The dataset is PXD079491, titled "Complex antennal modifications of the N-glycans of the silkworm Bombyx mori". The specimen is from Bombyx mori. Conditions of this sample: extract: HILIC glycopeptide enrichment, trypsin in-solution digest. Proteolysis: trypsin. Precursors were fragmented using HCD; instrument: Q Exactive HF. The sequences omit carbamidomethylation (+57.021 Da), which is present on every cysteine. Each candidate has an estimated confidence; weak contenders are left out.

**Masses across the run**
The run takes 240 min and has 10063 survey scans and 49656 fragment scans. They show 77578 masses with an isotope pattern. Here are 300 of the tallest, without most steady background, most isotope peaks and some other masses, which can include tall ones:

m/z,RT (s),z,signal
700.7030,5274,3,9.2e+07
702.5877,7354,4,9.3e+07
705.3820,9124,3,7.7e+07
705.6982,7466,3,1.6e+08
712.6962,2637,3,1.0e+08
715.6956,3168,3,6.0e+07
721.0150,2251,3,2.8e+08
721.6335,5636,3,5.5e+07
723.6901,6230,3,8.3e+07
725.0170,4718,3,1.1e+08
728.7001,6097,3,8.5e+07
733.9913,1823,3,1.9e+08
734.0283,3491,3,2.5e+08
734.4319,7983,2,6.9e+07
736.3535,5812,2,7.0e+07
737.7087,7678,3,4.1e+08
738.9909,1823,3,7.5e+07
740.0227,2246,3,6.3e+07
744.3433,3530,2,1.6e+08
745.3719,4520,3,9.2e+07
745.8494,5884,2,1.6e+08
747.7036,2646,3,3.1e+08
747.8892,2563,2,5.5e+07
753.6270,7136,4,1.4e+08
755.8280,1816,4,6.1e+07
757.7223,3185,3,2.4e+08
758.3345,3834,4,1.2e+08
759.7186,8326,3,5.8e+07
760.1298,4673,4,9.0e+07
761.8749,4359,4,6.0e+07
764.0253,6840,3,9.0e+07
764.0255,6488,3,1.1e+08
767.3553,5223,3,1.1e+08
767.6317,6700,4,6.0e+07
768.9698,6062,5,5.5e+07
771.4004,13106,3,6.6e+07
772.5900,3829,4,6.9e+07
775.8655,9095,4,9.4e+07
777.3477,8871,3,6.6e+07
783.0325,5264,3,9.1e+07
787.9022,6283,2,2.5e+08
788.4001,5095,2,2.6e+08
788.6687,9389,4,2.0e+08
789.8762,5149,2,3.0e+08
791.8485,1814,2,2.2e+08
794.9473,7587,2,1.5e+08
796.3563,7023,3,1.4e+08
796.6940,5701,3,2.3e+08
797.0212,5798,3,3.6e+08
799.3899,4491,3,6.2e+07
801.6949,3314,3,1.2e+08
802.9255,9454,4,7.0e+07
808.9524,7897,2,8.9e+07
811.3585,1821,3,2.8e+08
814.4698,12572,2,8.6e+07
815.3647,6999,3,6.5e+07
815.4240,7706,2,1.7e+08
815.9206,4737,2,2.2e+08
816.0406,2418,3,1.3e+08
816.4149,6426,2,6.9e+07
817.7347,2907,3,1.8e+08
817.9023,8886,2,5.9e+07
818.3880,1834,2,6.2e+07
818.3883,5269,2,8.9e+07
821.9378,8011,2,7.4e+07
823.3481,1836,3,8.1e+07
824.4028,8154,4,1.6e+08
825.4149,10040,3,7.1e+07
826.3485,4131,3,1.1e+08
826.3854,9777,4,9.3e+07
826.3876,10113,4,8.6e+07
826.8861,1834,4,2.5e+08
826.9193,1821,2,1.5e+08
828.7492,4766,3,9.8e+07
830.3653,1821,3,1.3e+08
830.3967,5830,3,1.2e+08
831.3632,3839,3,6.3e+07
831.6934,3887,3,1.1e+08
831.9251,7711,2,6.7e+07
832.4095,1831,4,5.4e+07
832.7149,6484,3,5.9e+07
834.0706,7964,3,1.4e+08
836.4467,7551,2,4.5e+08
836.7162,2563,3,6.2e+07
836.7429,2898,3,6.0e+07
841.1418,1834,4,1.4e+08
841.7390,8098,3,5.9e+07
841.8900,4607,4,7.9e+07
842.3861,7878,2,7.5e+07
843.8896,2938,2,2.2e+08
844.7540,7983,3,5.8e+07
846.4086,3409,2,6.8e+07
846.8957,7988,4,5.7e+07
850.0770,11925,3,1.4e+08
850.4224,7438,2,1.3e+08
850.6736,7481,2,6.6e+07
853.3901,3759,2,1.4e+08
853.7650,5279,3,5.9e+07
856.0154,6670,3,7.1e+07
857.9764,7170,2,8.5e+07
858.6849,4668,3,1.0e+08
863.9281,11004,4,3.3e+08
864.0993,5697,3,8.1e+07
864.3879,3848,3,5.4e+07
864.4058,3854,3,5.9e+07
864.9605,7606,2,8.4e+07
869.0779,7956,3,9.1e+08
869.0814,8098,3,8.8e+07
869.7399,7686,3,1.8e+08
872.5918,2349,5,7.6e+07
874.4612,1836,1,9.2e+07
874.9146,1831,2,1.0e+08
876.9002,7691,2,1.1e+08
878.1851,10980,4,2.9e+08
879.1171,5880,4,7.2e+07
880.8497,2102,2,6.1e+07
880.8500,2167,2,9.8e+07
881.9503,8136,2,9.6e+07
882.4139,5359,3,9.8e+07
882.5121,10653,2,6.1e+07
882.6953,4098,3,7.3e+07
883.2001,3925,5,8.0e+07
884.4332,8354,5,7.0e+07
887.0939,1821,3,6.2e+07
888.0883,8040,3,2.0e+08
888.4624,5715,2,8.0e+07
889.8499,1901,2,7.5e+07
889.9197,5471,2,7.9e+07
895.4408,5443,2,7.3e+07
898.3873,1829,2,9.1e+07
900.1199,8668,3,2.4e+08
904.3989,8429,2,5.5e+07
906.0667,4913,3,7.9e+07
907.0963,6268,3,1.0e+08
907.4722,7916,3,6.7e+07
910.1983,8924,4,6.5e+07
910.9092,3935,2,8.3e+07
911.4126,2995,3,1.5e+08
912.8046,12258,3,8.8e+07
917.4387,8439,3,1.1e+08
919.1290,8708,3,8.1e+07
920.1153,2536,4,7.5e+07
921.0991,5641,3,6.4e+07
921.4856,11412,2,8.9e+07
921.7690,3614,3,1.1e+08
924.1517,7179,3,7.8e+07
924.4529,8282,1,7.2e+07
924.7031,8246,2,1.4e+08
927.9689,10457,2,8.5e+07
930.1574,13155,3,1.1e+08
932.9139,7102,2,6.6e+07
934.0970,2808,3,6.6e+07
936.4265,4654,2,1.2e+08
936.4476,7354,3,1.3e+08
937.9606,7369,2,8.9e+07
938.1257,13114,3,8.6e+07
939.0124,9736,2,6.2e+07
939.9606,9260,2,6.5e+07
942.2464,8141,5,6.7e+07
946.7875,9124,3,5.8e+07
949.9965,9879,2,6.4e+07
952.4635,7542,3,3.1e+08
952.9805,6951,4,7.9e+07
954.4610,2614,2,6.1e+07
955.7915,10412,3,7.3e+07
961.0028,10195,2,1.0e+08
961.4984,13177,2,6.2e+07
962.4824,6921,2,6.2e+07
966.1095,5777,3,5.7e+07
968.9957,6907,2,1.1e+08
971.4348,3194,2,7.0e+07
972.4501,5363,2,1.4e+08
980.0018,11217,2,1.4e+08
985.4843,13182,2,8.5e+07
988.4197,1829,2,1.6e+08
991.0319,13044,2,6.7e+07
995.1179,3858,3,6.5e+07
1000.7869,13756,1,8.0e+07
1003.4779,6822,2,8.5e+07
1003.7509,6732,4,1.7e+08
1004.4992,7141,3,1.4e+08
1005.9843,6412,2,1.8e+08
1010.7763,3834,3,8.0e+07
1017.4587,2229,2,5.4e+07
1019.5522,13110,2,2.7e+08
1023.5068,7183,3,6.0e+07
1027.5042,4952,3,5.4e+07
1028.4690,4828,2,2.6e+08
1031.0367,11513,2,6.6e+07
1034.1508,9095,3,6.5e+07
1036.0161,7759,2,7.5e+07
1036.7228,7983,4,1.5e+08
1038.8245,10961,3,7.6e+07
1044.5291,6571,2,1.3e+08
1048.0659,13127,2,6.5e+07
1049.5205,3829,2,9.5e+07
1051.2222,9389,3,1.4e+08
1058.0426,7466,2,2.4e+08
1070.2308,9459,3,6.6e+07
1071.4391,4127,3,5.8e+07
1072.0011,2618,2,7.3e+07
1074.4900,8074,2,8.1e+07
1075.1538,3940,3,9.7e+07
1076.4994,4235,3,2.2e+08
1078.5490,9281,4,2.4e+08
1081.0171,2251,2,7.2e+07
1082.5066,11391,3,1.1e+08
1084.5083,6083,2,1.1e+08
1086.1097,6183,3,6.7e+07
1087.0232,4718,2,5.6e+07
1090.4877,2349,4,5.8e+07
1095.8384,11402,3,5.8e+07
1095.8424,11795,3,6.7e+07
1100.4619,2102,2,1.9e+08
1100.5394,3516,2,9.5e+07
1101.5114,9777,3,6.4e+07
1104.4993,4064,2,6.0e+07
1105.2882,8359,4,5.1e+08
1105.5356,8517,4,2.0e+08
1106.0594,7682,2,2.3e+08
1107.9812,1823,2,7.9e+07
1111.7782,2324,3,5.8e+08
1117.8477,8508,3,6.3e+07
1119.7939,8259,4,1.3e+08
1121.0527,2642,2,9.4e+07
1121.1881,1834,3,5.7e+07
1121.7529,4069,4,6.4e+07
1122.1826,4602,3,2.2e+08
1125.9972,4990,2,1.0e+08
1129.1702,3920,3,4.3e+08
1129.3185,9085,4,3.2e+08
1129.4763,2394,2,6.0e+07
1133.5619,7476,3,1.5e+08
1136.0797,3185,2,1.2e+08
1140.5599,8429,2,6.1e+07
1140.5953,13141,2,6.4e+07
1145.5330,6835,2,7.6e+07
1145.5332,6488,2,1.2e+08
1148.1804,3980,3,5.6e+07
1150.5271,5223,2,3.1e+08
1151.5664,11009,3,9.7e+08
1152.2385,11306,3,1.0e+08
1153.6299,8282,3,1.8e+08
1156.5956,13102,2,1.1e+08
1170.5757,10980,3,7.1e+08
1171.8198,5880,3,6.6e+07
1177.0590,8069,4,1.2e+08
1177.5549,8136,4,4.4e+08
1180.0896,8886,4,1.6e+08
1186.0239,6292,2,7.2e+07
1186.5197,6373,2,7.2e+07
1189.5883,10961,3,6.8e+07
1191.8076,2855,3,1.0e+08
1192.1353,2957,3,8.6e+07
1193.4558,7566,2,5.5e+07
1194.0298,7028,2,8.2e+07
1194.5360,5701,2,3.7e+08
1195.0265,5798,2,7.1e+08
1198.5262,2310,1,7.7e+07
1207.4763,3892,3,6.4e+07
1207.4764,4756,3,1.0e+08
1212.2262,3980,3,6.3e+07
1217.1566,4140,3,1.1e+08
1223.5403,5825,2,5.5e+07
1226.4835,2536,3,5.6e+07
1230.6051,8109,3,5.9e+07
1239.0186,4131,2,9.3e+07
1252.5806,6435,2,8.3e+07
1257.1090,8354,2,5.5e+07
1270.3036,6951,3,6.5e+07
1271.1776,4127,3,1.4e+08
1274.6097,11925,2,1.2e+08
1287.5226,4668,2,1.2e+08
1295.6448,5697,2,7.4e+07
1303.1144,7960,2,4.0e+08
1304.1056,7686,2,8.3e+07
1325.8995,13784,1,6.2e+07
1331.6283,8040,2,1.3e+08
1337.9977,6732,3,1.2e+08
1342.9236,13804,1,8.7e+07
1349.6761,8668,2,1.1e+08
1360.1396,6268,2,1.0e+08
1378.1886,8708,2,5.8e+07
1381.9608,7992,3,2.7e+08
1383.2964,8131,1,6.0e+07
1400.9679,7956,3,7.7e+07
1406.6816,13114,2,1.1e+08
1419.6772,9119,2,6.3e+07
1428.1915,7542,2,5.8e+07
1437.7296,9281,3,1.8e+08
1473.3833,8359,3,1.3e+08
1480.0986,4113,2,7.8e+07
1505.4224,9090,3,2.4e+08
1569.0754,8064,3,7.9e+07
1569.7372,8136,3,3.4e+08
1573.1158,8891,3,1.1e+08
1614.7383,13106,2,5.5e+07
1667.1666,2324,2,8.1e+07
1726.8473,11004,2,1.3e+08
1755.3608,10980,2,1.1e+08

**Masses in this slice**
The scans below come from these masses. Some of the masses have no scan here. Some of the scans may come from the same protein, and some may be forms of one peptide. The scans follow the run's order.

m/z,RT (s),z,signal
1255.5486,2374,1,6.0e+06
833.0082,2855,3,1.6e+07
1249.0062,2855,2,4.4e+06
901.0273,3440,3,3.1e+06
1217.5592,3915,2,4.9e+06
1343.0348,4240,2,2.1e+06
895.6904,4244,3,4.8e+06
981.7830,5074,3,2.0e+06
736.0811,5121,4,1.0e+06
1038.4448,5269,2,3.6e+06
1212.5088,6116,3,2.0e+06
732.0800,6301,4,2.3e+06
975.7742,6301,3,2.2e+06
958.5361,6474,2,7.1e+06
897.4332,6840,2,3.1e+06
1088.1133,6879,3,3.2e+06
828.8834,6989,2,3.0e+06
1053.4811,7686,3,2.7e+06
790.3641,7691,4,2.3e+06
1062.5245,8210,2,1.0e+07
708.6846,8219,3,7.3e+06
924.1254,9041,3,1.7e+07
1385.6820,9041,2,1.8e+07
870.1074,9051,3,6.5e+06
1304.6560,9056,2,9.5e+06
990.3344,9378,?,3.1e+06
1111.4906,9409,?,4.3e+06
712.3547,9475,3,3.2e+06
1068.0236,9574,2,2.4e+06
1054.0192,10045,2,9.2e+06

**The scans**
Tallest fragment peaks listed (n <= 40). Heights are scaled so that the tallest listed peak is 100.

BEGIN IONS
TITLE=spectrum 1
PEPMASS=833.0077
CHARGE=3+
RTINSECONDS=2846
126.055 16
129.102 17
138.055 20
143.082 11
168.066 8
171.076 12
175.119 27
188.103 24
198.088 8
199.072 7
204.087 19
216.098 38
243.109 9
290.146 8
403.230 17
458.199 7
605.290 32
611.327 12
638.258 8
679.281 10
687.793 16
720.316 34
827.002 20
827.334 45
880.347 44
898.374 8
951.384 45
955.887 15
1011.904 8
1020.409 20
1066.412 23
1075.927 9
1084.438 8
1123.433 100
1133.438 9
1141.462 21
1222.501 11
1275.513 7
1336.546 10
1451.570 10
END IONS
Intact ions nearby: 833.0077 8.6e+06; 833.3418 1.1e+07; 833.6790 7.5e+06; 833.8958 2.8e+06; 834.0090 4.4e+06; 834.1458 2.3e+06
Fragment ions: y1 (175.12), y2 (290.15), y3 (403.23), y5 (605.29), y6 (720.32), y7 (880.35), y8 (951.38), y9 (1066.41), y10 (1123.43), y11 (1222.50), y12 (1336.55), y13 (1451.57), y16^2+ (898.37), y17^2+ (955.89), y18^2+ (1020.41), y19^2+ (1084.44), y20^2+ (1141.46), b2 (216.10), b4 (458.20), b11 (1275.51), b11^2+ (638.26), b12^2+ (687.79), y18-17^2+ (1011.90), y19-17^2+ (1075.93), b2-18 (198.09), b2-17 (199.07), b12-17^2+ (679.28), a2 (188.10), p-18^3+ (827.00), p-17^3+ (827.33), internal NQ (243.11)
Interpretation: NTNQEDTDKDNVGDACDSDIDR, probability 99%
Protein: TSP C-terminal domain-containing protein (A0A8R2R0G2)

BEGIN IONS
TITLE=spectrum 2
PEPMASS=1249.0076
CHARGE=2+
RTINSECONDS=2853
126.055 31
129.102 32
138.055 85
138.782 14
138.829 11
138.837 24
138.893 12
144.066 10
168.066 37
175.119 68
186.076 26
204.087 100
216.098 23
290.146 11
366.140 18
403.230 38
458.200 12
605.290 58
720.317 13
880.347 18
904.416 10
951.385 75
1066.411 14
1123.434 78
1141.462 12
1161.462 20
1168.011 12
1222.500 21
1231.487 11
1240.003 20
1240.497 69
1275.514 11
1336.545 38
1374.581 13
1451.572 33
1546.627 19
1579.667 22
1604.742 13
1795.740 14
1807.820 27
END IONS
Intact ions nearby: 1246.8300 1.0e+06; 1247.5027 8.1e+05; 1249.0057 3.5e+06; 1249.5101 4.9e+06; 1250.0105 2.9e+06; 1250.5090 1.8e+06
The same neutral mass as scan 1, at another charge and at about the same time. Recurring here: scan 1's y7, y8, y9, y10, y11, y12, y13 and y20^2+.
Fragment ions: y1 (175.12), y2 (290.15), y3 (403.23), y5 (605.29), y6 (720.32), y7 (880.35), y8 (951.39), y9 (1066.41), y10 (1123.43), y11 (1222.50), y12 (1336.55), y13 (1451.57), y14 (1579.67), y16 (1795.74), y20^2+ (1141.46), b2 (216.10), b4 (458.20), b10 (1161.46), b11 (1275.51), b12 (1374.58), b14 (1546.63), p-18^2+ (1240.00), p-17^2+ (1240.50)
Interpretation: NTNQEDTDKDNVGDACDSDIDR, probability 99%
Protein: TSP C-terminal domain-containing protein (A0A8R2R0G2)

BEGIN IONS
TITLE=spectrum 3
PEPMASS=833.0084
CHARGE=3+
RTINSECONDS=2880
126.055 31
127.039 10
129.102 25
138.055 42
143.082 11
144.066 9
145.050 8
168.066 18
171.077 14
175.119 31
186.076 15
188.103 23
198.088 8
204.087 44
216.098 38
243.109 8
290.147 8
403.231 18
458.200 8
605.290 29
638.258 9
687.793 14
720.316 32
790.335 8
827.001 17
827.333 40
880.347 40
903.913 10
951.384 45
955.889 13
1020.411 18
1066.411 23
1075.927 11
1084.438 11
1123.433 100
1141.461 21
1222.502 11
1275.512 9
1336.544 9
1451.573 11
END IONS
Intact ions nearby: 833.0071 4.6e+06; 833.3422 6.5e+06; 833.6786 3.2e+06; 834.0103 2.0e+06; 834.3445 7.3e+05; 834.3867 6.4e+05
The same precursor as scan 1. Shared peaks include scan 1's y10, y11, y12, y13, y17^2+, y18^2+, y19^2+ and y20^2+.
Fragment ions: y1 (175.12), y2 (290.15), y3 (403.23), y5 (605.29), y6 (720.32), y7 (880.35), y8 (951.38), y9 (1066.41), y10 (1123.43), y11 (1222.50), y12 (1336.54), y13 (1451.57), y14^2+ (790.34), y17^2+ (955.89), y18^2+ (1020.41), y19^2+ (1084.44), y20^2+ (1141.46), b2 (216.10), b4 (458.20), b11 (1275.51), b11^2+ (638.26), b12^2+ (687.79), y19-17^2+ (1075.93), b2-18 (198.09), a2 (188.10), p-18^3+ (827.00), p-17^3+ (827.33), internal NQ (243.11)
Interpretation: NTNQEDTDKDNVGDACDSDIDR, probability 99%
Protein: TSP C-terminal domain-containing protein (A0A8R2R0G2)

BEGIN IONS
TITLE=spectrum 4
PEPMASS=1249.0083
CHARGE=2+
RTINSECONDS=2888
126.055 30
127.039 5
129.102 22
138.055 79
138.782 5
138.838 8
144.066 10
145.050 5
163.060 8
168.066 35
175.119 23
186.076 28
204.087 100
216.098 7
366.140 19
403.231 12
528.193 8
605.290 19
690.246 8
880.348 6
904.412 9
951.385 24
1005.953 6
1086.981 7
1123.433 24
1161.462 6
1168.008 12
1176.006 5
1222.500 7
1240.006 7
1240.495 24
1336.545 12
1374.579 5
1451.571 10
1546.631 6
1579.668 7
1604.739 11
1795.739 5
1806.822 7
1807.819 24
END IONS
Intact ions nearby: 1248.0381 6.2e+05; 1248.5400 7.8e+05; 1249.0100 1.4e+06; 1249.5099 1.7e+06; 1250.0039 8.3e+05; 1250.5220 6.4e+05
Same neutral mass as scan 1, in a different charge state. The peaks in common include scan 1's y3, y5, y7, y8, y10, y11, y12 and y13.
Fragment ions: y1 (175.12), y3 (403.23), y5 (605.29), y7 (880.35), y8 (951.39), y10 (1123.43), y11 (1222.50), y12 (1336.55), y13 (1451.57), y14 (1579.67), y16 (1795.74), b2 (216.10), b10 (1161.46), b12 (1374.58), b14 (1546.63), p-18^2+ (1240.01), p-17^2+ (1240.50)
Interpretation: NTNQEDTDKDNVGDACDSDIDR, probability 99%
Protein: TSP C-terminal domain-containing protein (A0A8R2R0G2)

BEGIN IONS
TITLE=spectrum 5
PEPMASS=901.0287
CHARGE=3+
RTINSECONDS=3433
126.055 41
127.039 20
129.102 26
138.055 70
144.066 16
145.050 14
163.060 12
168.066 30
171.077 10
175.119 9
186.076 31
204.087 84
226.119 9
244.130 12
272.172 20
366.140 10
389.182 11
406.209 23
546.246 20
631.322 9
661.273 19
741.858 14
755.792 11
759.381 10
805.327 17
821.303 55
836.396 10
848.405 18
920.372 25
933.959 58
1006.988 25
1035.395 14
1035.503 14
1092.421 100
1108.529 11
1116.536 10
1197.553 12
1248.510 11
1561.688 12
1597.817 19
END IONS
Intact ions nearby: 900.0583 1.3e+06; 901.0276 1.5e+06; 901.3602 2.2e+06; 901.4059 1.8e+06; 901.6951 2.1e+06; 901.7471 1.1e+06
Fragment ions: y1 (175.12), y2 (272.17), y4 (546.25), y5 (661.27), y6 (821.30), y7 (920.37), y8 (1035.40), y9 (1092.42), y11 (1248.51), b3 (406.21), b5 (631.32), b6 (759.38), b13^2+ (755.79), b14^2+ (805.33), b3-17 (389.18)
Interpretation: KYNPQQDDM[+15.9949]DSDGVGDVCDNCPR, probability 99%
Protein: TSP C-terminal domain-containing protein (A0A8R2R0G2)

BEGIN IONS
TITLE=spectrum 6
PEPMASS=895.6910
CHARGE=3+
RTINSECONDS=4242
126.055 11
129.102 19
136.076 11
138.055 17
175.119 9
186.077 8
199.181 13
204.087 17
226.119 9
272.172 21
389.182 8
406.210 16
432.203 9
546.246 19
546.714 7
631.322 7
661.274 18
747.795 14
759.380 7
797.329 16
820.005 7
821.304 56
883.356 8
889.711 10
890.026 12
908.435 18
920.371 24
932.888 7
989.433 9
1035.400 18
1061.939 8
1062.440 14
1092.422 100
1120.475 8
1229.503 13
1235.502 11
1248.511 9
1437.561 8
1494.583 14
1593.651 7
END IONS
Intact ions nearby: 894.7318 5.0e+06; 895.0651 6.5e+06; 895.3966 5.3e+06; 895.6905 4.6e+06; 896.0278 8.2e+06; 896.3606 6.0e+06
Against scan 5, the neutral mass is about 16.01 Da lighter. Shared peaks include that scan's y2, y4, y5, y6, y7, y8, y9 and y11. Moved by the same mass, divided by the ion's charge: scan 5's b13^2+ to 747.80, b14^2+ to 797.33.
Fragment ions: y1 (175.12), y2 (272.17), y3 (432.20), y4 (546.25), y5 (661.27), y6 (821.30), y7 (920.37), y8 (1035.40), y9 (1092.42), y9^2+ (546.71), y11 (1248.51), b3 (406.21), b5 (631.32), b6 (759.38), b8 (989.43), b9 (1120.48), b10 (1235.50), b12 (1437.56), b13 (1494.58), b13^2+ (747.80), b14 (1593.65), b14^2+ (797.33), b16^2+ (883.36), b17^2+ (932.89), b3-17 (389.18), p-17^3+ (890.03), internal PQ (226.12), imm(Y) (136.08)
Interpretation: KYNPQQDDMDSDGVGDVCDNCPR, probability 99%
Protein: TSP C-terminal domain-containing protein (A0A8R2R0G2)

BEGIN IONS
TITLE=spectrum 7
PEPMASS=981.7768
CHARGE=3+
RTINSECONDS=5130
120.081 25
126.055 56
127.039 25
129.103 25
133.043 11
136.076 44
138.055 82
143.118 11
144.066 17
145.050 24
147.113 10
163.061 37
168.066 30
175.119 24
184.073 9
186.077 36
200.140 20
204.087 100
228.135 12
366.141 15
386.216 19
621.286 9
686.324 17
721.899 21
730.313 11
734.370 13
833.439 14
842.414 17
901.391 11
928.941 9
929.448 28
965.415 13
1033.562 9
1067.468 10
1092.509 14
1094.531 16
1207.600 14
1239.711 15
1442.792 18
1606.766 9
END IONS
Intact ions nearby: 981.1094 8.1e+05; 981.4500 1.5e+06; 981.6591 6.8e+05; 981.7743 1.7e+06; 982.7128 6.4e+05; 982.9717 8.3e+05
Fragment ions: y1 (175.12), y6 (686.32), y8 (842.41), y9 (929.45), y10 (1092.51), b11 (1094.53), b12 (1207.60), internal GAV (228.14), imm(C(cam)) (133.04), imm(Y) (136.08)
Interpretation: ATGAVSHQVNEICYGM[+15.9949]DYSGVTESGHR picked at isotope +2, probability 90%
Protein: Ketosynthase family 3 (KS3) domain-containing protein (A0A8R2M2B8)

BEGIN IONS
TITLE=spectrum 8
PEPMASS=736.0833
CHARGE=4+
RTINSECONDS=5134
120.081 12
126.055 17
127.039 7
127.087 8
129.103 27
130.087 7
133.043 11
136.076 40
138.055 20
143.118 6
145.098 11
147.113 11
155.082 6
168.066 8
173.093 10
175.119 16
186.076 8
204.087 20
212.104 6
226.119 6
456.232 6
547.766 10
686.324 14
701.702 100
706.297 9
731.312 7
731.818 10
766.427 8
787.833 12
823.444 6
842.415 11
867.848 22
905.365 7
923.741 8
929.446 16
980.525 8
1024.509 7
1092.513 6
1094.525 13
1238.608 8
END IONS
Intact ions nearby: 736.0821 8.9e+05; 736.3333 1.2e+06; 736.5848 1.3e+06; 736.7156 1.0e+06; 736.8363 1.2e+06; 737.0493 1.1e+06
Fragment ions: y1 (175.12), y4 (456.23), y6 (686.32), y8 (842.42), y9 (929.45), y10 (1092.51), y13^2+ (706.30), y14^2+ (787.83), y15^2+ (867.85), y25^3+ (923.74), b2 (173.09), b11 (1094.53), b11^2+ (547.77), b2-18 (155.08), b3-18 (212.10), a2 (145.10), p-17^4+ (731.82), imm(C(cam)) (133.04), imm(Y) (136.08)
Interpretation: ATGAVSHQVNEICYGM[+15.9949]DYSGVTESGHR, probability 90%
Protein: Ketosynthase family 3 (KS3) domain-containing protein (A0A8R2M2B8)

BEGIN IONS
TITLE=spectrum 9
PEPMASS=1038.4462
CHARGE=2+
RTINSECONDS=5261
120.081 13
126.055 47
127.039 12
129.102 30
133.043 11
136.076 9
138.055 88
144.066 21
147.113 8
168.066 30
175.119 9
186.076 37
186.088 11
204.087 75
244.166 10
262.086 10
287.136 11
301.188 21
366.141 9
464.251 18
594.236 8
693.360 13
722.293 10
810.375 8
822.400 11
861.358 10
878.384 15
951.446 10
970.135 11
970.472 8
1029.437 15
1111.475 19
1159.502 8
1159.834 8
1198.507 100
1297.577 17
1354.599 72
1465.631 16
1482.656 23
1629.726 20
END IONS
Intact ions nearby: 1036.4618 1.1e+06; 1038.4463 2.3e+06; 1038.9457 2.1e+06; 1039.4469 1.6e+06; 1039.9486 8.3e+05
Fragment ions: y1 (147.11), y2 (244.17), y3 (301.19), y4 (464.25), y6 (693.36), y7 (822.40), y8 (951.45), y9 (1111.48), y10 (1198.51), y11 (1297.58), y12 (1354.60), y13 (1482.66), y14 (1629.73), b2 (186.09), b3 (287.14), b5 (594.24), b6 (722.29), b8 (878.38), y1-18 (129.10), y13-17 (1465.63), b8-17 (861.36), p-18^2+ (1029.44), internal TC (262.09), imm(F) (120.08), imm(C(cam)) (133.04), imm(Y) (136.08)
Interpretation: ANTCFQGVSCEETQYGPK, probability 99%
Protein: TSP C-terminal domain-containing protein (A0A8R2R0G2)

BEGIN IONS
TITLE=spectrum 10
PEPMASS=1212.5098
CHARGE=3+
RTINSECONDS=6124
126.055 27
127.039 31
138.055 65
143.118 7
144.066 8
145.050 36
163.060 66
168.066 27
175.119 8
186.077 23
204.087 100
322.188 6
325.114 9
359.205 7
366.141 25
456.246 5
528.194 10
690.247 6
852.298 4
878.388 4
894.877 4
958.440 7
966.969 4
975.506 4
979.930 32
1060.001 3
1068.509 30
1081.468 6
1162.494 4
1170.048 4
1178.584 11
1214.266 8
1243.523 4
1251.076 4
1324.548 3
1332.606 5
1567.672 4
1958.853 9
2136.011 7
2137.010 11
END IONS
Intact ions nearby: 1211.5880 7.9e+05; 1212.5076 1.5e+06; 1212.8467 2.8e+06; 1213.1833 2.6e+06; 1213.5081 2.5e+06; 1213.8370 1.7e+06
Fragment ions: y1 (175.12), y2 (322.19), y8 (975.51), b4 (456.25), b8 (958.44), HexNAc fragment (138.06), HexNAc fragment (144.07), HexNAc-2H2O (168.07), HexNAc-H2O (186.08), HexNAc (204.09), HexHexNAc (366.14), Hex2HexNAc (528.19), Y0^2+ (966.97), Y1^2+ (1068.51), Y2^2+ (1170.05), Y3^2+ (1251.08), Y1 (2136.01), Y1 M+1 (2137.01)
Interpretation: VINELDNCPN[+1702.5813]NSQIFR, probability 90%
Protein: TSP C-terminal domain-containing protein (A0A8R2R0G2)

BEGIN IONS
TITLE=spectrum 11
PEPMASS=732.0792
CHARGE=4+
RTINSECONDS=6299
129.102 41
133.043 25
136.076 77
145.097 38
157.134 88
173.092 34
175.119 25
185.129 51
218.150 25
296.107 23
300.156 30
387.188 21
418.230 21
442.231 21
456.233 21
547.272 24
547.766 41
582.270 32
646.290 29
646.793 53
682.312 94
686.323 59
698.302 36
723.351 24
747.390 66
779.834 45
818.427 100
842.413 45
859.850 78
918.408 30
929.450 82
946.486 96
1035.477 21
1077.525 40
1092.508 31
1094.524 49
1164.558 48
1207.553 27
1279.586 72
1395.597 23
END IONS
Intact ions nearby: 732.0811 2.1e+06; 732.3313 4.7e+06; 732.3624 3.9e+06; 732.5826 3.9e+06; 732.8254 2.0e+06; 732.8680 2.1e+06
Compared with scan 8, the neutral mass is about 16.02 Da lighter. Recurring here: scan 8's b11, b11^2+, y1, y4, y6, y8, y9 and y10. Moved by the same mass, divided by the ion's charge: scan 8's y13^2+ to 698.30, y14^2+ to 779.83, y15^2+ to 859.85, y25^3+ to 918.41.
Fragment ions: y1 (175.12), y4 (456.23), y6 (686.32), y8 (842.41), y9 (929.45), y10 (1092.51), y13 (1395.60), y13^2+ (698.30), y14^2+ (779.83), y15^2+ (859.85), y25^3+ (918.41), b2 (173.09), b11 (1094.52), b11^2+ (547.77), a2 (145.10), imm(C(cam)) (133.04), imm(Y) (136.08)
Interpretation: ATGAVSHQVNEICYGMDYSGVTESGHR, probability 90%
Protein: Ketosynthase family 3 (KS3) domain-containing protein (A0A8R2M2B8)
Further peaks fit a co-eluting peptide: ALDSMQASLEAEAK, charge 2, m/z 732.37; its peaks: b2 (185.13), y2 (218.15), b3 (300.16), b4 (387.19), y4 (418.23), y5 (547.27), b6 (646.29), y7 (747.39), y8 (818.43), y9 (946.49), y10 (1077.53), y11 (1164.56), y12 (1279.59)

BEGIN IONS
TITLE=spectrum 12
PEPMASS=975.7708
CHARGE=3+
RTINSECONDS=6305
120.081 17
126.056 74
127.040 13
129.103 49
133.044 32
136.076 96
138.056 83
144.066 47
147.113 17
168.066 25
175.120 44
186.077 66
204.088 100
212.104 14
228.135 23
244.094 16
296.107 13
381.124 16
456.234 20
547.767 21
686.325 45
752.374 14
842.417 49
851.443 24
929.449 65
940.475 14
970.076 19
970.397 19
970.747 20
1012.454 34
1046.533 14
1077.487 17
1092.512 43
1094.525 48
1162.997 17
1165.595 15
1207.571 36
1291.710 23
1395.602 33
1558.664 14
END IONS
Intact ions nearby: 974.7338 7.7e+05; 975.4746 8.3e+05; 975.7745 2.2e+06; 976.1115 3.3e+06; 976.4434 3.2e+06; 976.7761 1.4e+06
Same neutral mass as scan 11, in a different charge state and at about the same time. Shared peaks include scan 11's b11^2+, y1, y4, y6, y8, y9, y10 and y13.
Fragment ions: y1 (175.12), y4 (456.23), y6 (686.33), y8 (842.42), y9 (929.45), y10 (1092.51), y13 (1395.60), y14 (1558.66), b8 (752.37), b9 (851.44), b11 (1094.53), b11^2+ (547.77), b3-18 (212.10), internal QV (228.14), internal NE (244.09), internal CYG (381.12), imm(C(cam)) (133.04), imm(Y) (136.08)
Interpretation: ATGAVSHQVNEICYGMDYSGVTESGHR, probability 90%
Protein: Ketosynthase family 3 (KS3) domain-containing protein (A0A8R2M2B8)

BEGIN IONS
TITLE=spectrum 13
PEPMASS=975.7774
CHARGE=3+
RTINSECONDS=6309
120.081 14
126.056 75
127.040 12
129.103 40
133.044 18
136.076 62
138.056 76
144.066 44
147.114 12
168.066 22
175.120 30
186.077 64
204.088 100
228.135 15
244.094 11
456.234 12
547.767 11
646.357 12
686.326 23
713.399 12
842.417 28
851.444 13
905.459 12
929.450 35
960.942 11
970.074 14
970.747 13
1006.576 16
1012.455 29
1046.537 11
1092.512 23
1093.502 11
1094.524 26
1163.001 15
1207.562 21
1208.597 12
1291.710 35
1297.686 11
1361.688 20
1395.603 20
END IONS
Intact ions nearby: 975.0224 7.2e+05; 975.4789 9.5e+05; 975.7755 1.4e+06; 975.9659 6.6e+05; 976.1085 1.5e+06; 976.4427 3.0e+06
The same precursor as scan 12 and at about the same time. The peaks in common include scan 12's b11^2+, y1, y4, y6, y8, y9, y10 and y13.
Fragment ions: y1 (175.12), y4 (456.23), y6 (686.33), y8 (842.42), y9 (929.45), y10 (1092.51), y13 (1395.60), b9 (851.44), b11 (1094.52), b11^2+ (547.77), internal GAV (228.14), imm(C(cam)) (133.04), imm(Y) (136.08)
Interpretation: ATGAVSHQVNEICYGMDYSGVTESGHR, probability 90%
Protein: Ketosynthase family 3 (KS3) domain-containing protein (A0A8R2M2B8)

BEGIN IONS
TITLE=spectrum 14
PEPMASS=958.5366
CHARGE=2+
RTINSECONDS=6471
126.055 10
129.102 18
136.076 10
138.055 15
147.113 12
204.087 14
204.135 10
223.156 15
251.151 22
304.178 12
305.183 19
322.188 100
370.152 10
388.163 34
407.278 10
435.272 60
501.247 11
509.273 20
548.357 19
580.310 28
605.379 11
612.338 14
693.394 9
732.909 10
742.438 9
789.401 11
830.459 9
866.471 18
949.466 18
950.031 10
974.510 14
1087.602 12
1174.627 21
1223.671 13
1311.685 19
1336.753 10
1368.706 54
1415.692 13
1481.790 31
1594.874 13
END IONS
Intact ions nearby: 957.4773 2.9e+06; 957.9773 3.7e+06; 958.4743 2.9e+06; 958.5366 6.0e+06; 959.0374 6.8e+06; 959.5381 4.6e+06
Fragment ions: y1 (147.11), y2 (204.14), y3 (305.18), y5 (509.27), y6 (580.31), y7 (693.39), y8 (830.46), y10 (974.51), y11 (1087.60), y12 (1174.63), y13 (1311.69), y14 (1368.71), y15 (1481.79), y16 (1594.87), y17^2+ (866.47), b3 (322.19), b4 (435.27), b5 (548.36), b6 (605.38), b7 (742.44), b12 (1223.67), b12^2+ (612.34), b13 (1336.75), b15^2+ (732.91), y1-18 (129.10), b3-18 (304.18), a4 (407.28), internal IH-28 (223.16), internal IH (251.15)
Interpretation: AIHLIGHSLGSHIAGFTGK, probability 99%
Protein: Lipase domain-containing protein (A0A8R1WJH7)

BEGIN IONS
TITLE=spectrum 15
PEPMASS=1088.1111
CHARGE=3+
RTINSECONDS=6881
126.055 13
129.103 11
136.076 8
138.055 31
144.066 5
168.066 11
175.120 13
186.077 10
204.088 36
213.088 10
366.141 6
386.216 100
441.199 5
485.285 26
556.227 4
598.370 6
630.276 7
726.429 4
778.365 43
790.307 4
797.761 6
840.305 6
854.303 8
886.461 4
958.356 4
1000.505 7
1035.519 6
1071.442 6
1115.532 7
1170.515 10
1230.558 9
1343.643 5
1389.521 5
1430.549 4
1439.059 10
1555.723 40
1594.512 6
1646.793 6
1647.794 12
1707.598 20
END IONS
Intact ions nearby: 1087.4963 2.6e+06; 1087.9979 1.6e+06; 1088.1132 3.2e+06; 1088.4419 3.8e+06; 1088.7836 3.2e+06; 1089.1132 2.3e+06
Fragment ions: y1 (175.12), y3 (386.22), y4 (485.29), y5 (598.37), y6 (726.43), y7 (886.46), y8 (1000.51), y9 (1115.53), y10 (1230.56), y11 (1343.64), y13 (1555.72), y13^2+ (778.37), b6 (630.28), b7 (790.31), b15 (1594.51), b15^2+ (797.76), b16 (1707.60), b16^2+ (854.30), b25^2+ (1389.52), b26^2+ (1439.06), b26-17^2+ (1430.55), internal PD (213.09), internal PDLD (441.20), internal PDLDD (556.23)
Interpretation: DDKGDVCDDDDDGDGIPDLDDNCQIVPNR, probability 99%
Protein: TSP C-terminal domain-containing protein (A0A8R2R0G2)

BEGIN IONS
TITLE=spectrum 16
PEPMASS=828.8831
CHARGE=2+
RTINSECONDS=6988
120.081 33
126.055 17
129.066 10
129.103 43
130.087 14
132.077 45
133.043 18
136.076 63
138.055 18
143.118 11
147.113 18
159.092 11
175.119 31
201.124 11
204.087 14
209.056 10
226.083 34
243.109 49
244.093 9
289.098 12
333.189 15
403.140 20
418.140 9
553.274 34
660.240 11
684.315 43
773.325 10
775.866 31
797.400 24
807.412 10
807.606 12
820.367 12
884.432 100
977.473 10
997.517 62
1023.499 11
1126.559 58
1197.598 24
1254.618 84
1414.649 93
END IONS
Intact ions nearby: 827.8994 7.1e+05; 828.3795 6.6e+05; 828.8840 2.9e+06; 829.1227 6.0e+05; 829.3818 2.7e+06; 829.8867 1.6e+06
Fragment ions: y1 (175.12), y3 (333.19), y5 (553.27), y6 (684.32), y7 (797.40), y8 (884.43), y9 (997.52), y10 (1126.56), y11 (1197.60), y12 (1254.62), y13 (1414.65), b2 (243.11), b3 (403.14), b6 (660.24), b7 (773.33), b2-17 (226.08), p-17^2+ (820.37), internal GA (129.07), internal IS (201.12), internal QC (289.10), internal CGAE (418.14), imm(C(cam)) (133.04), imm(Y) (136.08)
Interpretation: NQCGAEISIMGYGTR, probability 99%
Protein: Lipase domain-containing protein (A0A8R1WJH7)

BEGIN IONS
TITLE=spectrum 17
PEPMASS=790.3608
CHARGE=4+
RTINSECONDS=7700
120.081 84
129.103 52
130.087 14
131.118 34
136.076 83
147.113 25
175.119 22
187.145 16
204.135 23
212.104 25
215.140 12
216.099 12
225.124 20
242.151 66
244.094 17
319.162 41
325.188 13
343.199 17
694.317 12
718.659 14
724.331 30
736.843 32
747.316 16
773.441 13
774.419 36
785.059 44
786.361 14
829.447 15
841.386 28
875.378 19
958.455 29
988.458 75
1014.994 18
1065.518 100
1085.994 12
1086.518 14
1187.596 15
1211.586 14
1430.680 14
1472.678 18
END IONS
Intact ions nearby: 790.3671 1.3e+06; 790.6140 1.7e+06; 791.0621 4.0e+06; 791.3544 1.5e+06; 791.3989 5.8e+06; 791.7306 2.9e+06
Fragment ions: y1 (175.12), y5^3+ (216.10), y6 (747.32), y7 (875.38), y12 (1472.68), y12^2+ (736.84), y19^3+ (724.33), b7 (694.32), b8 (841.39), b9 (988.46), b20^2+ (1085.99), internal LQT-18 (325.19), internal LQT (343.20), imm(F) (120.08)
Interpretation: DAVGHVDFFPNSGSQQPNCLLQTCSHSR, probability 90%
Protein: Lipase domain-containing protein (A0A8R1WJH7)

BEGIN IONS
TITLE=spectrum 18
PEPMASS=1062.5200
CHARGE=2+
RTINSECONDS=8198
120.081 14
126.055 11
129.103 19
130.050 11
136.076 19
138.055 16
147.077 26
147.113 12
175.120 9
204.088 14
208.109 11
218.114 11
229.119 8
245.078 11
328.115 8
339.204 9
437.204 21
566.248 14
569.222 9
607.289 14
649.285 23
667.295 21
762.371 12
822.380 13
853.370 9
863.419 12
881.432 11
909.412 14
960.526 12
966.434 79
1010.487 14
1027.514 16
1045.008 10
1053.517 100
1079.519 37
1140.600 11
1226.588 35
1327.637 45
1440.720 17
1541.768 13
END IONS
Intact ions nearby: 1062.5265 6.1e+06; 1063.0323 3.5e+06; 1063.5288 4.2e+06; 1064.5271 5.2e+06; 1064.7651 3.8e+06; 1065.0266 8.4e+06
Fragment ions: y1 (147.11), y5 (607.29), y7 (822.38), y8 (909.41), y9 (966.43), y10 (1079.52), y11 (1226.59), y12 (1327.64), y13 (1440.72), y14 (1541.77), b3 (339.20), y1-18 (129.10), b2-18 (208.11), b4-17 (437.20), b5-17 (566.25), b6-17 (667.30), b8-17 (881.43), b9-18 (1027.51), b10-18 (1140.60), p-18^2+ (1053.52), internal ID (229.12), internal DE (245.08), imm(F) (120.08)
Interpretation: QPIDETLTFIGSSQCSNVK, probability 99%
Protein: Lipase domain-containing protein (A0A8R1WJH7)

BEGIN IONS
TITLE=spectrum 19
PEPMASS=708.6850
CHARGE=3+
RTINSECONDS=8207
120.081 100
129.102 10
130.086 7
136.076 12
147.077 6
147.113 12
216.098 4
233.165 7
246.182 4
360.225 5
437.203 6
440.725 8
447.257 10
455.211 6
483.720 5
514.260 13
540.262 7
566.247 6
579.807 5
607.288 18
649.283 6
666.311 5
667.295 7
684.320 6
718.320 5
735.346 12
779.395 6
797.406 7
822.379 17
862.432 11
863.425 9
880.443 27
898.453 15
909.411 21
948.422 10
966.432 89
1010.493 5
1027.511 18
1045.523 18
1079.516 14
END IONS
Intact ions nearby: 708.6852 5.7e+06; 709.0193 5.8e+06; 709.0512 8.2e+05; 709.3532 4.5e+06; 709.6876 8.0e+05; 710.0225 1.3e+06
Same neutral mass as scan 18, at another charge and at about the same time. Shared peaks include scan 18's y1, y5, y7, y8, y9 and y10.
Fragment ions: y1 (147.11), y2 (246.18), y3 (360.23), y4 (447.26), y5 (607.29), y6 (735.35), y7 (822.38), y8 (909.41), y8^2+ (455.21), y9 (966.43), y9^2+ (483.72), y10 (1079.52), y10^2+ (540.26), b6 (684.32), b7 (797.41), b8 (898.45), b9 (1045.52), y1-18 (129.10), y1-17 (130.09), y6-17 (718.32), y9-18 (948.42), b4-17 (437.20), b5-17 (566.25), b6-18 (666.31), b6-17 (667.30), b7-18 (779.40), b8-18 (880.44), b9-18 (1027.51), internal SQ (216.10), imm(F) (120.08)
Interpretation: QPIDETLTFIGSSQCSNVK, probability 99%
Protein: Lipase domain-containing protein (A0A8R1WJH7)

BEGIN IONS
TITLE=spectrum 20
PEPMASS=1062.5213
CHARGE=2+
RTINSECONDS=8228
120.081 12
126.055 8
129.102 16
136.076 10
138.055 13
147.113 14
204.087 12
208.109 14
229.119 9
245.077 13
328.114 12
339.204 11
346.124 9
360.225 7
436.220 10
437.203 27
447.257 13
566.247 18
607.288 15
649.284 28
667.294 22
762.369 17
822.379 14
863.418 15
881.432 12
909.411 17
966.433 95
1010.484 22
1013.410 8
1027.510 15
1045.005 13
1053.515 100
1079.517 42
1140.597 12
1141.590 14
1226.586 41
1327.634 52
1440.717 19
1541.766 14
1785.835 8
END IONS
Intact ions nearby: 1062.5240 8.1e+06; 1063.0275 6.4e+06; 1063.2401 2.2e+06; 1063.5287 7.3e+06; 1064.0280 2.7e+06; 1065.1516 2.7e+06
Same precursor as scan 18. The peaks in common include that scan's y7, y8, y9, y10, y11, y12, y13 and y14.
Fragment ions: y1 (147.11), y3 (360.23), y4 (447.26), y5 (607.29), y7 (822.38), y8 (909.41), y9 (966.43), y10 (1079.52), y11 (1226.59), y12 (1327.63), y13 (1440.72), y14 (1541.77), y16 (1785.84), b3 (339.20), y1-18 (129.10), b2-18 (208.11), b4-18 (436.22), b4-17 (437.20), b5-17 (566.25), b6-17 (667.29), b8-17 (881.43), b9-18 (1027.51), b10-18 (1140.60), b10-17 (1141.59), p-18^2+ (1053.52), internal ID (229.12), internal DE (245.08), internal DET-18 (328.11), internal DET (346.12), imm(F) (120.08)
Interpretation: QPIDETLTFIGSSQCSNVK, probability 99%
Protein: Lipase domain-containing protein (A0A8R1WJH7)

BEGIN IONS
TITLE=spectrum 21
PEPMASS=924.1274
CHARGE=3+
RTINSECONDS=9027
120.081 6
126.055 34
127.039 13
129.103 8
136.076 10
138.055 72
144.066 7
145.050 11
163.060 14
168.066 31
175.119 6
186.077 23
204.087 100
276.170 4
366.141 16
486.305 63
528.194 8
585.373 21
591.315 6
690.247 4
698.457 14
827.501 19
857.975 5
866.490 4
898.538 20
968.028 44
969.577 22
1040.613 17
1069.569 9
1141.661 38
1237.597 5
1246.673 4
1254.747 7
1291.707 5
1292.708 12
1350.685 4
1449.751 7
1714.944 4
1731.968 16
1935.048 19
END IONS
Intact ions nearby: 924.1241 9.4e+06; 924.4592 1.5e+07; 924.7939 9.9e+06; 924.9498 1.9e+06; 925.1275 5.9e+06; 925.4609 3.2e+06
Fragment ions: y1 (175.12), y2 (276.17), y4 (486.31), y5 (585.37), y6 (698.46), y7 (827.50), y8 (898.54), y9 (969.58), y10 (1040.61), y11 (1141.66), y12 (1254.75), b5 (591.32), b12 (1246.67), HexNAc fragment (138.06), HexNAc fragment (144.07), HexNAc-2H2O (168.07), HexNAc-H2O (186.08), HexNAc (204.09), HexHexNAc (366.14), Hex2HexNAc (528.19), Y0^2+ (866.49), Y1^2+ (968.03), Y2^2+ (1069.57), Y0 (1731.97), Y1 (1935.05), imm(Y) (136.08)
Interpretation: VTYNITAAAELVPLTR plus an N-glycan near 1038 Da; its composition is open, probability 90%
Protein: Lipase domain-containing protein (A0A8R1WJH7)

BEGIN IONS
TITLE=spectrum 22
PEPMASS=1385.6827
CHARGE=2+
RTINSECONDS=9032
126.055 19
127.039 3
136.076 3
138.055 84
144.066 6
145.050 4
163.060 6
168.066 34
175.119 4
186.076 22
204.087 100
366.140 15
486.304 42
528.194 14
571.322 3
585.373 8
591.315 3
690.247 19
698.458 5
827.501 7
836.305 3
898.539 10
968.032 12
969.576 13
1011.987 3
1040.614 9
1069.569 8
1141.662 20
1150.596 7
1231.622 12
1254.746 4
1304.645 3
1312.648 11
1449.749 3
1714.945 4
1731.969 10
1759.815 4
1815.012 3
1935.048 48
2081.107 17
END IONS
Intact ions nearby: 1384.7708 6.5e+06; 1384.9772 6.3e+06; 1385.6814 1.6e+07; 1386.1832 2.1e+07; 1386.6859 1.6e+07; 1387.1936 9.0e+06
Fragment ions: y1 (175.12), y4 (486.30), y5 (585.37), y6 (698.46), y7 (827.50), y8 (898.54), y9 (969.58), y10 (1040.61), y11 (1141.66), y12 (1254.75), b5 (591.32), HexNAc fragment (138.06), HexNAc fragment (144.07), HexNAc-2H2O (168.07), HexNAc-H2O (186.08), HexNAc (204.09), HexHexNAc (366.14), Hex2HexNAc (528.19), Y1^2+ (968.03), Y2^2+ (1069.57), Y3^2+ (1150.60), Y4^2+ (1231.62), Y5^2+ (1312.65), Y0 (1731.97), Y1 (1935.05), Y1+Fuc (2081.11), imm(Y) (136.08)
Interpretation: VTYN[+1038.3751]ITAAAELVPLTR, probability 90%
Protein: Lipase domain-containing protein (A0A8R1WJH7)

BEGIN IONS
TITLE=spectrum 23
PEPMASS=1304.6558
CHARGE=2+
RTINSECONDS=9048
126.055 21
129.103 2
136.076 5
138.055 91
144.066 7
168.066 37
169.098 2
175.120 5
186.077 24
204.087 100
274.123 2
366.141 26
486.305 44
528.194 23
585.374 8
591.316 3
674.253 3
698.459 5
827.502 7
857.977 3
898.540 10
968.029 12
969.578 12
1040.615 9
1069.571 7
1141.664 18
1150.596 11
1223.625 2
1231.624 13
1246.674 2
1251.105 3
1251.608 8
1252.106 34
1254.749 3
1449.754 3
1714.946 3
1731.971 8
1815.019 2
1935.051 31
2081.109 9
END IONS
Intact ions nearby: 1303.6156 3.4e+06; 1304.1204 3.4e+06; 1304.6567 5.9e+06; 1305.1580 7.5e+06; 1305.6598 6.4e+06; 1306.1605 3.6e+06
Fragment ions: y1 (175.12), y4 (486.31), y5 (585.37), y6 (698.46), y7 (827.50), y8 (898.54), y9 (969.58), y10 (1040.62), y11 (1141.66), y12 (1254.75), b5 (591.32), b12 (1246.67), HexNAc fragment (138.06), HexNAc fragment (144.07), HexNAc-2H2O (168.07), HexNAc-H2O (186.08), HexNAc (204.09), HexHexNAc (366.14), Hex2HexNAc (528.19), Y1^2+ (968.03), Y2^2+ (1069.57), Y3^2+ (1150.60), Y4^2+ (1231.62), Y0 (1731.97), Y1 (1935.05), Y1+Fuc (2081.11), imm(Y) (136.08)
Interpretation: VTYN[+876.3223]ITAAAELVPLTR, probability 90%
Protein: Lipase domain-containing protein (A0A8R1WJH7)

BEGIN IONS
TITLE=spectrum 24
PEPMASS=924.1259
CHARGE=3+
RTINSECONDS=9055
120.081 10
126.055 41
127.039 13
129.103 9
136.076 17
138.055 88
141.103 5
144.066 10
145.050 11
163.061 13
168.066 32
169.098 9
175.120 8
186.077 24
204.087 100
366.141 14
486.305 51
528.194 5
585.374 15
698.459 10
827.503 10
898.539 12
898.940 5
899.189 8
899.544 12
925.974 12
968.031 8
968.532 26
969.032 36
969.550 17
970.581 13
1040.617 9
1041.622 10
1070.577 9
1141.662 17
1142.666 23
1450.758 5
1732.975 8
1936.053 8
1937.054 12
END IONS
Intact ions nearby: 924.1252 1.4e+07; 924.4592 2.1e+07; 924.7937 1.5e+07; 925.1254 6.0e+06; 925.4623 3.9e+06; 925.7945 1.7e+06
Fragment ions: no ion series assigned
Interpretation: no peptide assigned

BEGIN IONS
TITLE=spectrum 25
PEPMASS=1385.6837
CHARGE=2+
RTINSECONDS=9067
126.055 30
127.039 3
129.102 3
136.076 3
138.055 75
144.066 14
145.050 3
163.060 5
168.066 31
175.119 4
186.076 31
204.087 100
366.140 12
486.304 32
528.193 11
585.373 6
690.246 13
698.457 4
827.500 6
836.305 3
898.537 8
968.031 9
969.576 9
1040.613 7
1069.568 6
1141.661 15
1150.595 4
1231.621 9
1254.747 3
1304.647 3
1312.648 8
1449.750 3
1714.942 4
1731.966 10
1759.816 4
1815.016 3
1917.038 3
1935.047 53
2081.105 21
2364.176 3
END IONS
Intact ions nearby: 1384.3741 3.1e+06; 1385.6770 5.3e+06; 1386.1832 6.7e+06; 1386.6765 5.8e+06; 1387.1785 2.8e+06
Fragment ions: y1 (175.12), y4 (486.30), y5 (585.37), y6 (698.46), y7 (827.50), y8 (898.54), y9 (969.58), y10 (1040.61), y11 (1141.66), y12 (1254.75), HexNAc fragment (138.06), HexNAc fragment (144.07), HexNAc-2H2O (168.07), HexNAc-H2O (186.08), HexNAc (204.09), HexHexNAc (366.14), Hex2HexNAc (528.19), Y1^2+ (968.03), Y2^2+ (1069.57), Y3^2+ (1150.60), Y4^2+ (1231.62), Y5^2+ (1312.65), Y0 (1731.97), Y1 (1935.05), Y1+Fuc (2081.11), imm(Y) (136.08)
Interpretation: VTYNITAAAELVPLTR plus an N-glycan near 1038 Da; its composition is open, probability 90%
Protein: Lipase domain-containing protein (A0A8R1WJH7)

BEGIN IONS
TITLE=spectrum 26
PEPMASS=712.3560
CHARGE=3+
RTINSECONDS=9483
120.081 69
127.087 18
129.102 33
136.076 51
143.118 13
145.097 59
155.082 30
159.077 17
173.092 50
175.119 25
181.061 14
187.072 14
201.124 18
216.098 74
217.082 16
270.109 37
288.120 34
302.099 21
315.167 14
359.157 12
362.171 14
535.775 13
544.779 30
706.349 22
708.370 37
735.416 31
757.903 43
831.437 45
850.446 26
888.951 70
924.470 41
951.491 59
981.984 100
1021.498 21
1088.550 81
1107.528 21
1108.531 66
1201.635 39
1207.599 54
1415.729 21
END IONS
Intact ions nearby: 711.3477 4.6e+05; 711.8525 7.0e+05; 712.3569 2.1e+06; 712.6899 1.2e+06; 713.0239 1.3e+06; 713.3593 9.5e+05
Fragment ions: y1 (175.12), y7 (735.42), y8 (850.45), y9 (951.49), y10 (1088.55), y10^2+ (544.78), y11 (1201.64), y13 (1415.73), y13^2+ (708.37), y14^2+ (757.90), y15^2+ (831.44), y16^2+ (888.95), y17^2+ (924.47), y18^2+ (981.98), b2 (173.09), b3 (288.12), b4 (359.16), y10-18^2+ (535.78), b2-18 (155.08), b3-18 (270.11), a2 (145.10), p-18^3+ (706.35), internal DA-28 (159.08), internal DA (187.07), internal TD (217.08), internal DAD (302.10), internal DFV (362.17), imm(F) (120.08), imm(Y) (136.08)
Interpretation: ATDADFVDVIHTDAGVYGLR, probability 99%
Protein: Lipase domain-containing protein (A0A8R1WJH7)

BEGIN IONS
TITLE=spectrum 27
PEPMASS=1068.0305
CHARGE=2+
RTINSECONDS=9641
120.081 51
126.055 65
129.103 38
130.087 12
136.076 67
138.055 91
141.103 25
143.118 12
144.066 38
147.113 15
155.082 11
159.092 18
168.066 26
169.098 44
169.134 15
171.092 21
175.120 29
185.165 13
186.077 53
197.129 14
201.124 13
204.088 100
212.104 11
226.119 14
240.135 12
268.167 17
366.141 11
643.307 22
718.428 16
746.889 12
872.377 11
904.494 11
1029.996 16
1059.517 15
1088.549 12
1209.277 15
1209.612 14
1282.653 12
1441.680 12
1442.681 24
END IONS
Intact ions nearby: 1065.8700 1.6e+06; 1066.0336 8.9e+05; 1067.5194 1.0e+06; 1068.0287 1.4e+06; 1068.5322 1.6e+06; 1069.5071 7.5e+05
Fragment ions: y1 (175.12), y10 (1088.55), b12^2+ (643.31), b2-18 (155.08), p-17^2+ (1059.52), imm(F) (120.08), imm(Y) (136.08)
Interpretation: ATDADFVDVIHTDAGVYGLR, probability 60%
Protein: Lipase domain-containing protein (A0A8R1WJH7), if the peptide is right

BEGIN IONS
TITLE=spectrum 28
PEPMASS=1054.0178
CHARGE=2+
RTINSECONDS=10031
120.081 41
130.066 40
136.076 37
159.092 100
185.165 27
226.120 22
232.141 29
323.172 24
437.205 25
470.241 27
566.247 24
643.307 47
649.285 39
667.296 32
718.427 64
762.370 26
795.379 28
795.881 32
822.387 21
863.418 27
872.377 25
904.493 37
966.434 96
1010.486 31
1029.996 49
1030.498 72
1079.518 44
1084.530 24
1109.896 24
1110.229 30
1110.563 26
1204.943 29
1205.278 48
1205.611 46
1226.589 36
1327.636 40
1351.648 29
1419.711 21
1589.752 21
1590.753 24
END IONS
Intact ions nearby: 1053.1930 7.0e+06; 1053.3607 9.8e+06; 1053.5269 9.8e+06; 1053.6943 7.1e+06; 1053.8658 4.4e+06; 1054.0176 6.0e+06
Compared with scan 18, this peptide measures about 17.00 Da lighter. Shared peaks include scan 18's y7, y9, y10, y11 and y12.
Fragment ions: y7 (822.39), y9 (966.43), y10 (1079.52), y11 (1226.59), y12 (1327.64), b4 (437.21), b5 (566.25), b6 (667.30), b6-18 (649.29), b7-18 (762.37), b8-18 (863.42), b9-18 (1010.49), imm(F) (120.08)
Interpretation: [-17.0265]-QPIDETLTFIGSSQCSNVK, probability 90%
Protein: Lipase domain-containing protein (A0A8R1WJH7)

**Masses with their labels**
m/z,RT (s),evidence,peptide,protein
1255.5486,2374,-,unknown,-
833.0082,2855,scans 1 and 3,NTNQEDTDKDNVGDACDSDIDR,TSP C-terminal domain-containing protein (A0A8R2R0G2)
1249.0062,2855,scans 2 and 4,NTNQEDTDKDNVGDACDSDIDR,TSP C-terminal domain-containing protein (A0A8R2R0G2)
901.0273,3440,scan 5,KYNPQQDDM[+15.9949]DSDGVGDVCDNCPR,TSP C-terminal domain-containing protein (A0A8R2R0G2)
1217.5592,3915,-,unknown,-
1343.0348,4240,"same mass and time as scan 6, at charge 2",KYNPQQDDMDSDGVGDVCDNCPR,TSP C-terminal domain-containing protein (A0A8R2R0G2)
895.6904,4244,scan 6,KYNPQQDDMDSDGVGDVCDNCPR,TSP C-terminal domain-containing protein (A0A8R2R0G2)
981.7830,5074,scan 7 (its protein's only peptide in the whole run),ATGAVSHQVNEICYGM[+15.9949]DYSGVTESGHR picked at isotope +2,Ketosynthase family 3 (KS3) domain-containing protein (A0A8R2M2B8) (rests on one peptide)
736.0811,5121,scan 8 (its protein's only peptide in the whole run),ATGAVSHQVNEICYGM[+15.9949]DYSGVTESGHR,Ketosynthase family 3 (KS3) domain-containing protein (A0A8R2M2B8) (rests on one peptide)
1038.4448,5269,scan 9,ANTCFQGVSCEETQYGPK,TSP C-terminal domain-containing protein (A0A8R2R0G2)
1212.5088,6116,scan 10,VINELDNCPN[+1702.5813]NSQIFR,TSP C-terminal domain-containing protein (A0A8R2R0G2)
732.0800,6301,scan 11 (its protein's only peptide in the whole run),ATGAVSHQVNEICYGMDYSGVTESGHR,Ketosynthase family 3 (KS3) domain-containing protein (A0A8R2M2B8) (rests on one peptide)
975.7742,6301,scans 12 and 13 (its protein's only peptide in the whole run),ATGAVSHQVNEICYGMDYSGVTESGHR,Ketosynthase family 3 (KS3) domain-containing protein (A0A8R2M2B8) (rests on one peptide)
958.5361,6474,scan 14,AIHLIGHSLGSHIAGFTGK,Lipase domain-containing protein (A0A8R1WJH7)
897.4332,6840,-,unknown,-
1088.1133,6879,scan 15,DDKGDVCDDDDDGDGIPDLDDNCQIVPNR,TSP C-terminal domain-containing protein (A0A8R2R0G2)
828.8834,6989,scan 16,NQCGAEISIMGYGTR,Lipase domain-containing protein (A0A8R1WJH7)
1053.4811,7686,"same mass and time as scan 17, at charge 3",DAVGHVDFFPNSGSQQPNCLLQTCSHSR,Lipase domain-containing protein (A0A8R1WJH7)
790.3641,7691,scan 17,DAVGHVDFFPNSGSQQPNCLLQTCSHSR,Lipase domain-containing protein (A0A8R1WJH7)
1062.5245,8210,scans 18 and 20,QPIDETLTFIGSSQCSNVK,Lipase domain-containing protein (A0A8R1WJH7)
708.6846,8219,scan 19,QPIDETLTFIGSSQCSNVK,Lipase domain-containing protein (A0A8R1WJH7)
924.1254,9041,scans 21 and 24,"VTYNITAAAELVPLTR, glycosylated (about 1038 Da of glycan, composition uncertain)",Lipase domain-containing protein (A0A8R1WJH7)
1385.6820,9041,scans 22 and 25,VTYN[+1038.3751]ITAAAELVPLTR,Lipase domain-containing protein (A0A8R1WJH7)
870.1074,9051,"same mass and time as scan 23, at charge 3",VTYN[+876.3223]ITAAAELVPLTR,Lipase domain-containing protein (A0A8R1WJH7)
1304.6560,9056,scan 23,VTYN[+876.3223]ITAAAELVPLTR,Lipase domain-containing protein (A0A8R1WJH7)
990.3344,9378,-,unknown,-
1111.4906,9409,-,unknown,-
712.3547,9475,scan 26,ATDADFVDVIHTDAGVYGLR,Lipase domain-containing protein (A0A8R1WJH7)
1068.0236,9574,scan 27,ATDADFVDVIHTDAGVYGLR (uncertain),"Lipase domain-containing protein (A0A8R1WJH7), if the peptide is right"
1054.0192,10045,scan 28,[-17.0265]-QPIDETLTFIGSSQCSNVK,Lipase domain-containing protein (A0A8R1WJH7)

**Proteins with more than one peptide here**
- Scans 1, 2, 3, 4, 5, 6, 9, 10 and 15: 5 peptides of TSP C-terminal domain-containing protein (A0A8R2R0G2). These scans cover residues 416-433, 752-774, 777-798, 824-852 and 875-890 of its 1131 residues.
- Scans 14, 16, 17, 18, 19, 20, 21, 22, 23, 25, 26 and 28: 6 peptides of Lipase domain-containing protein (A0A8R1WJH7). These scans cover residues 40-58, 90-105, 187-205, 239-286 and 315-329 of its 371 residues. Scan 27 may belong here too.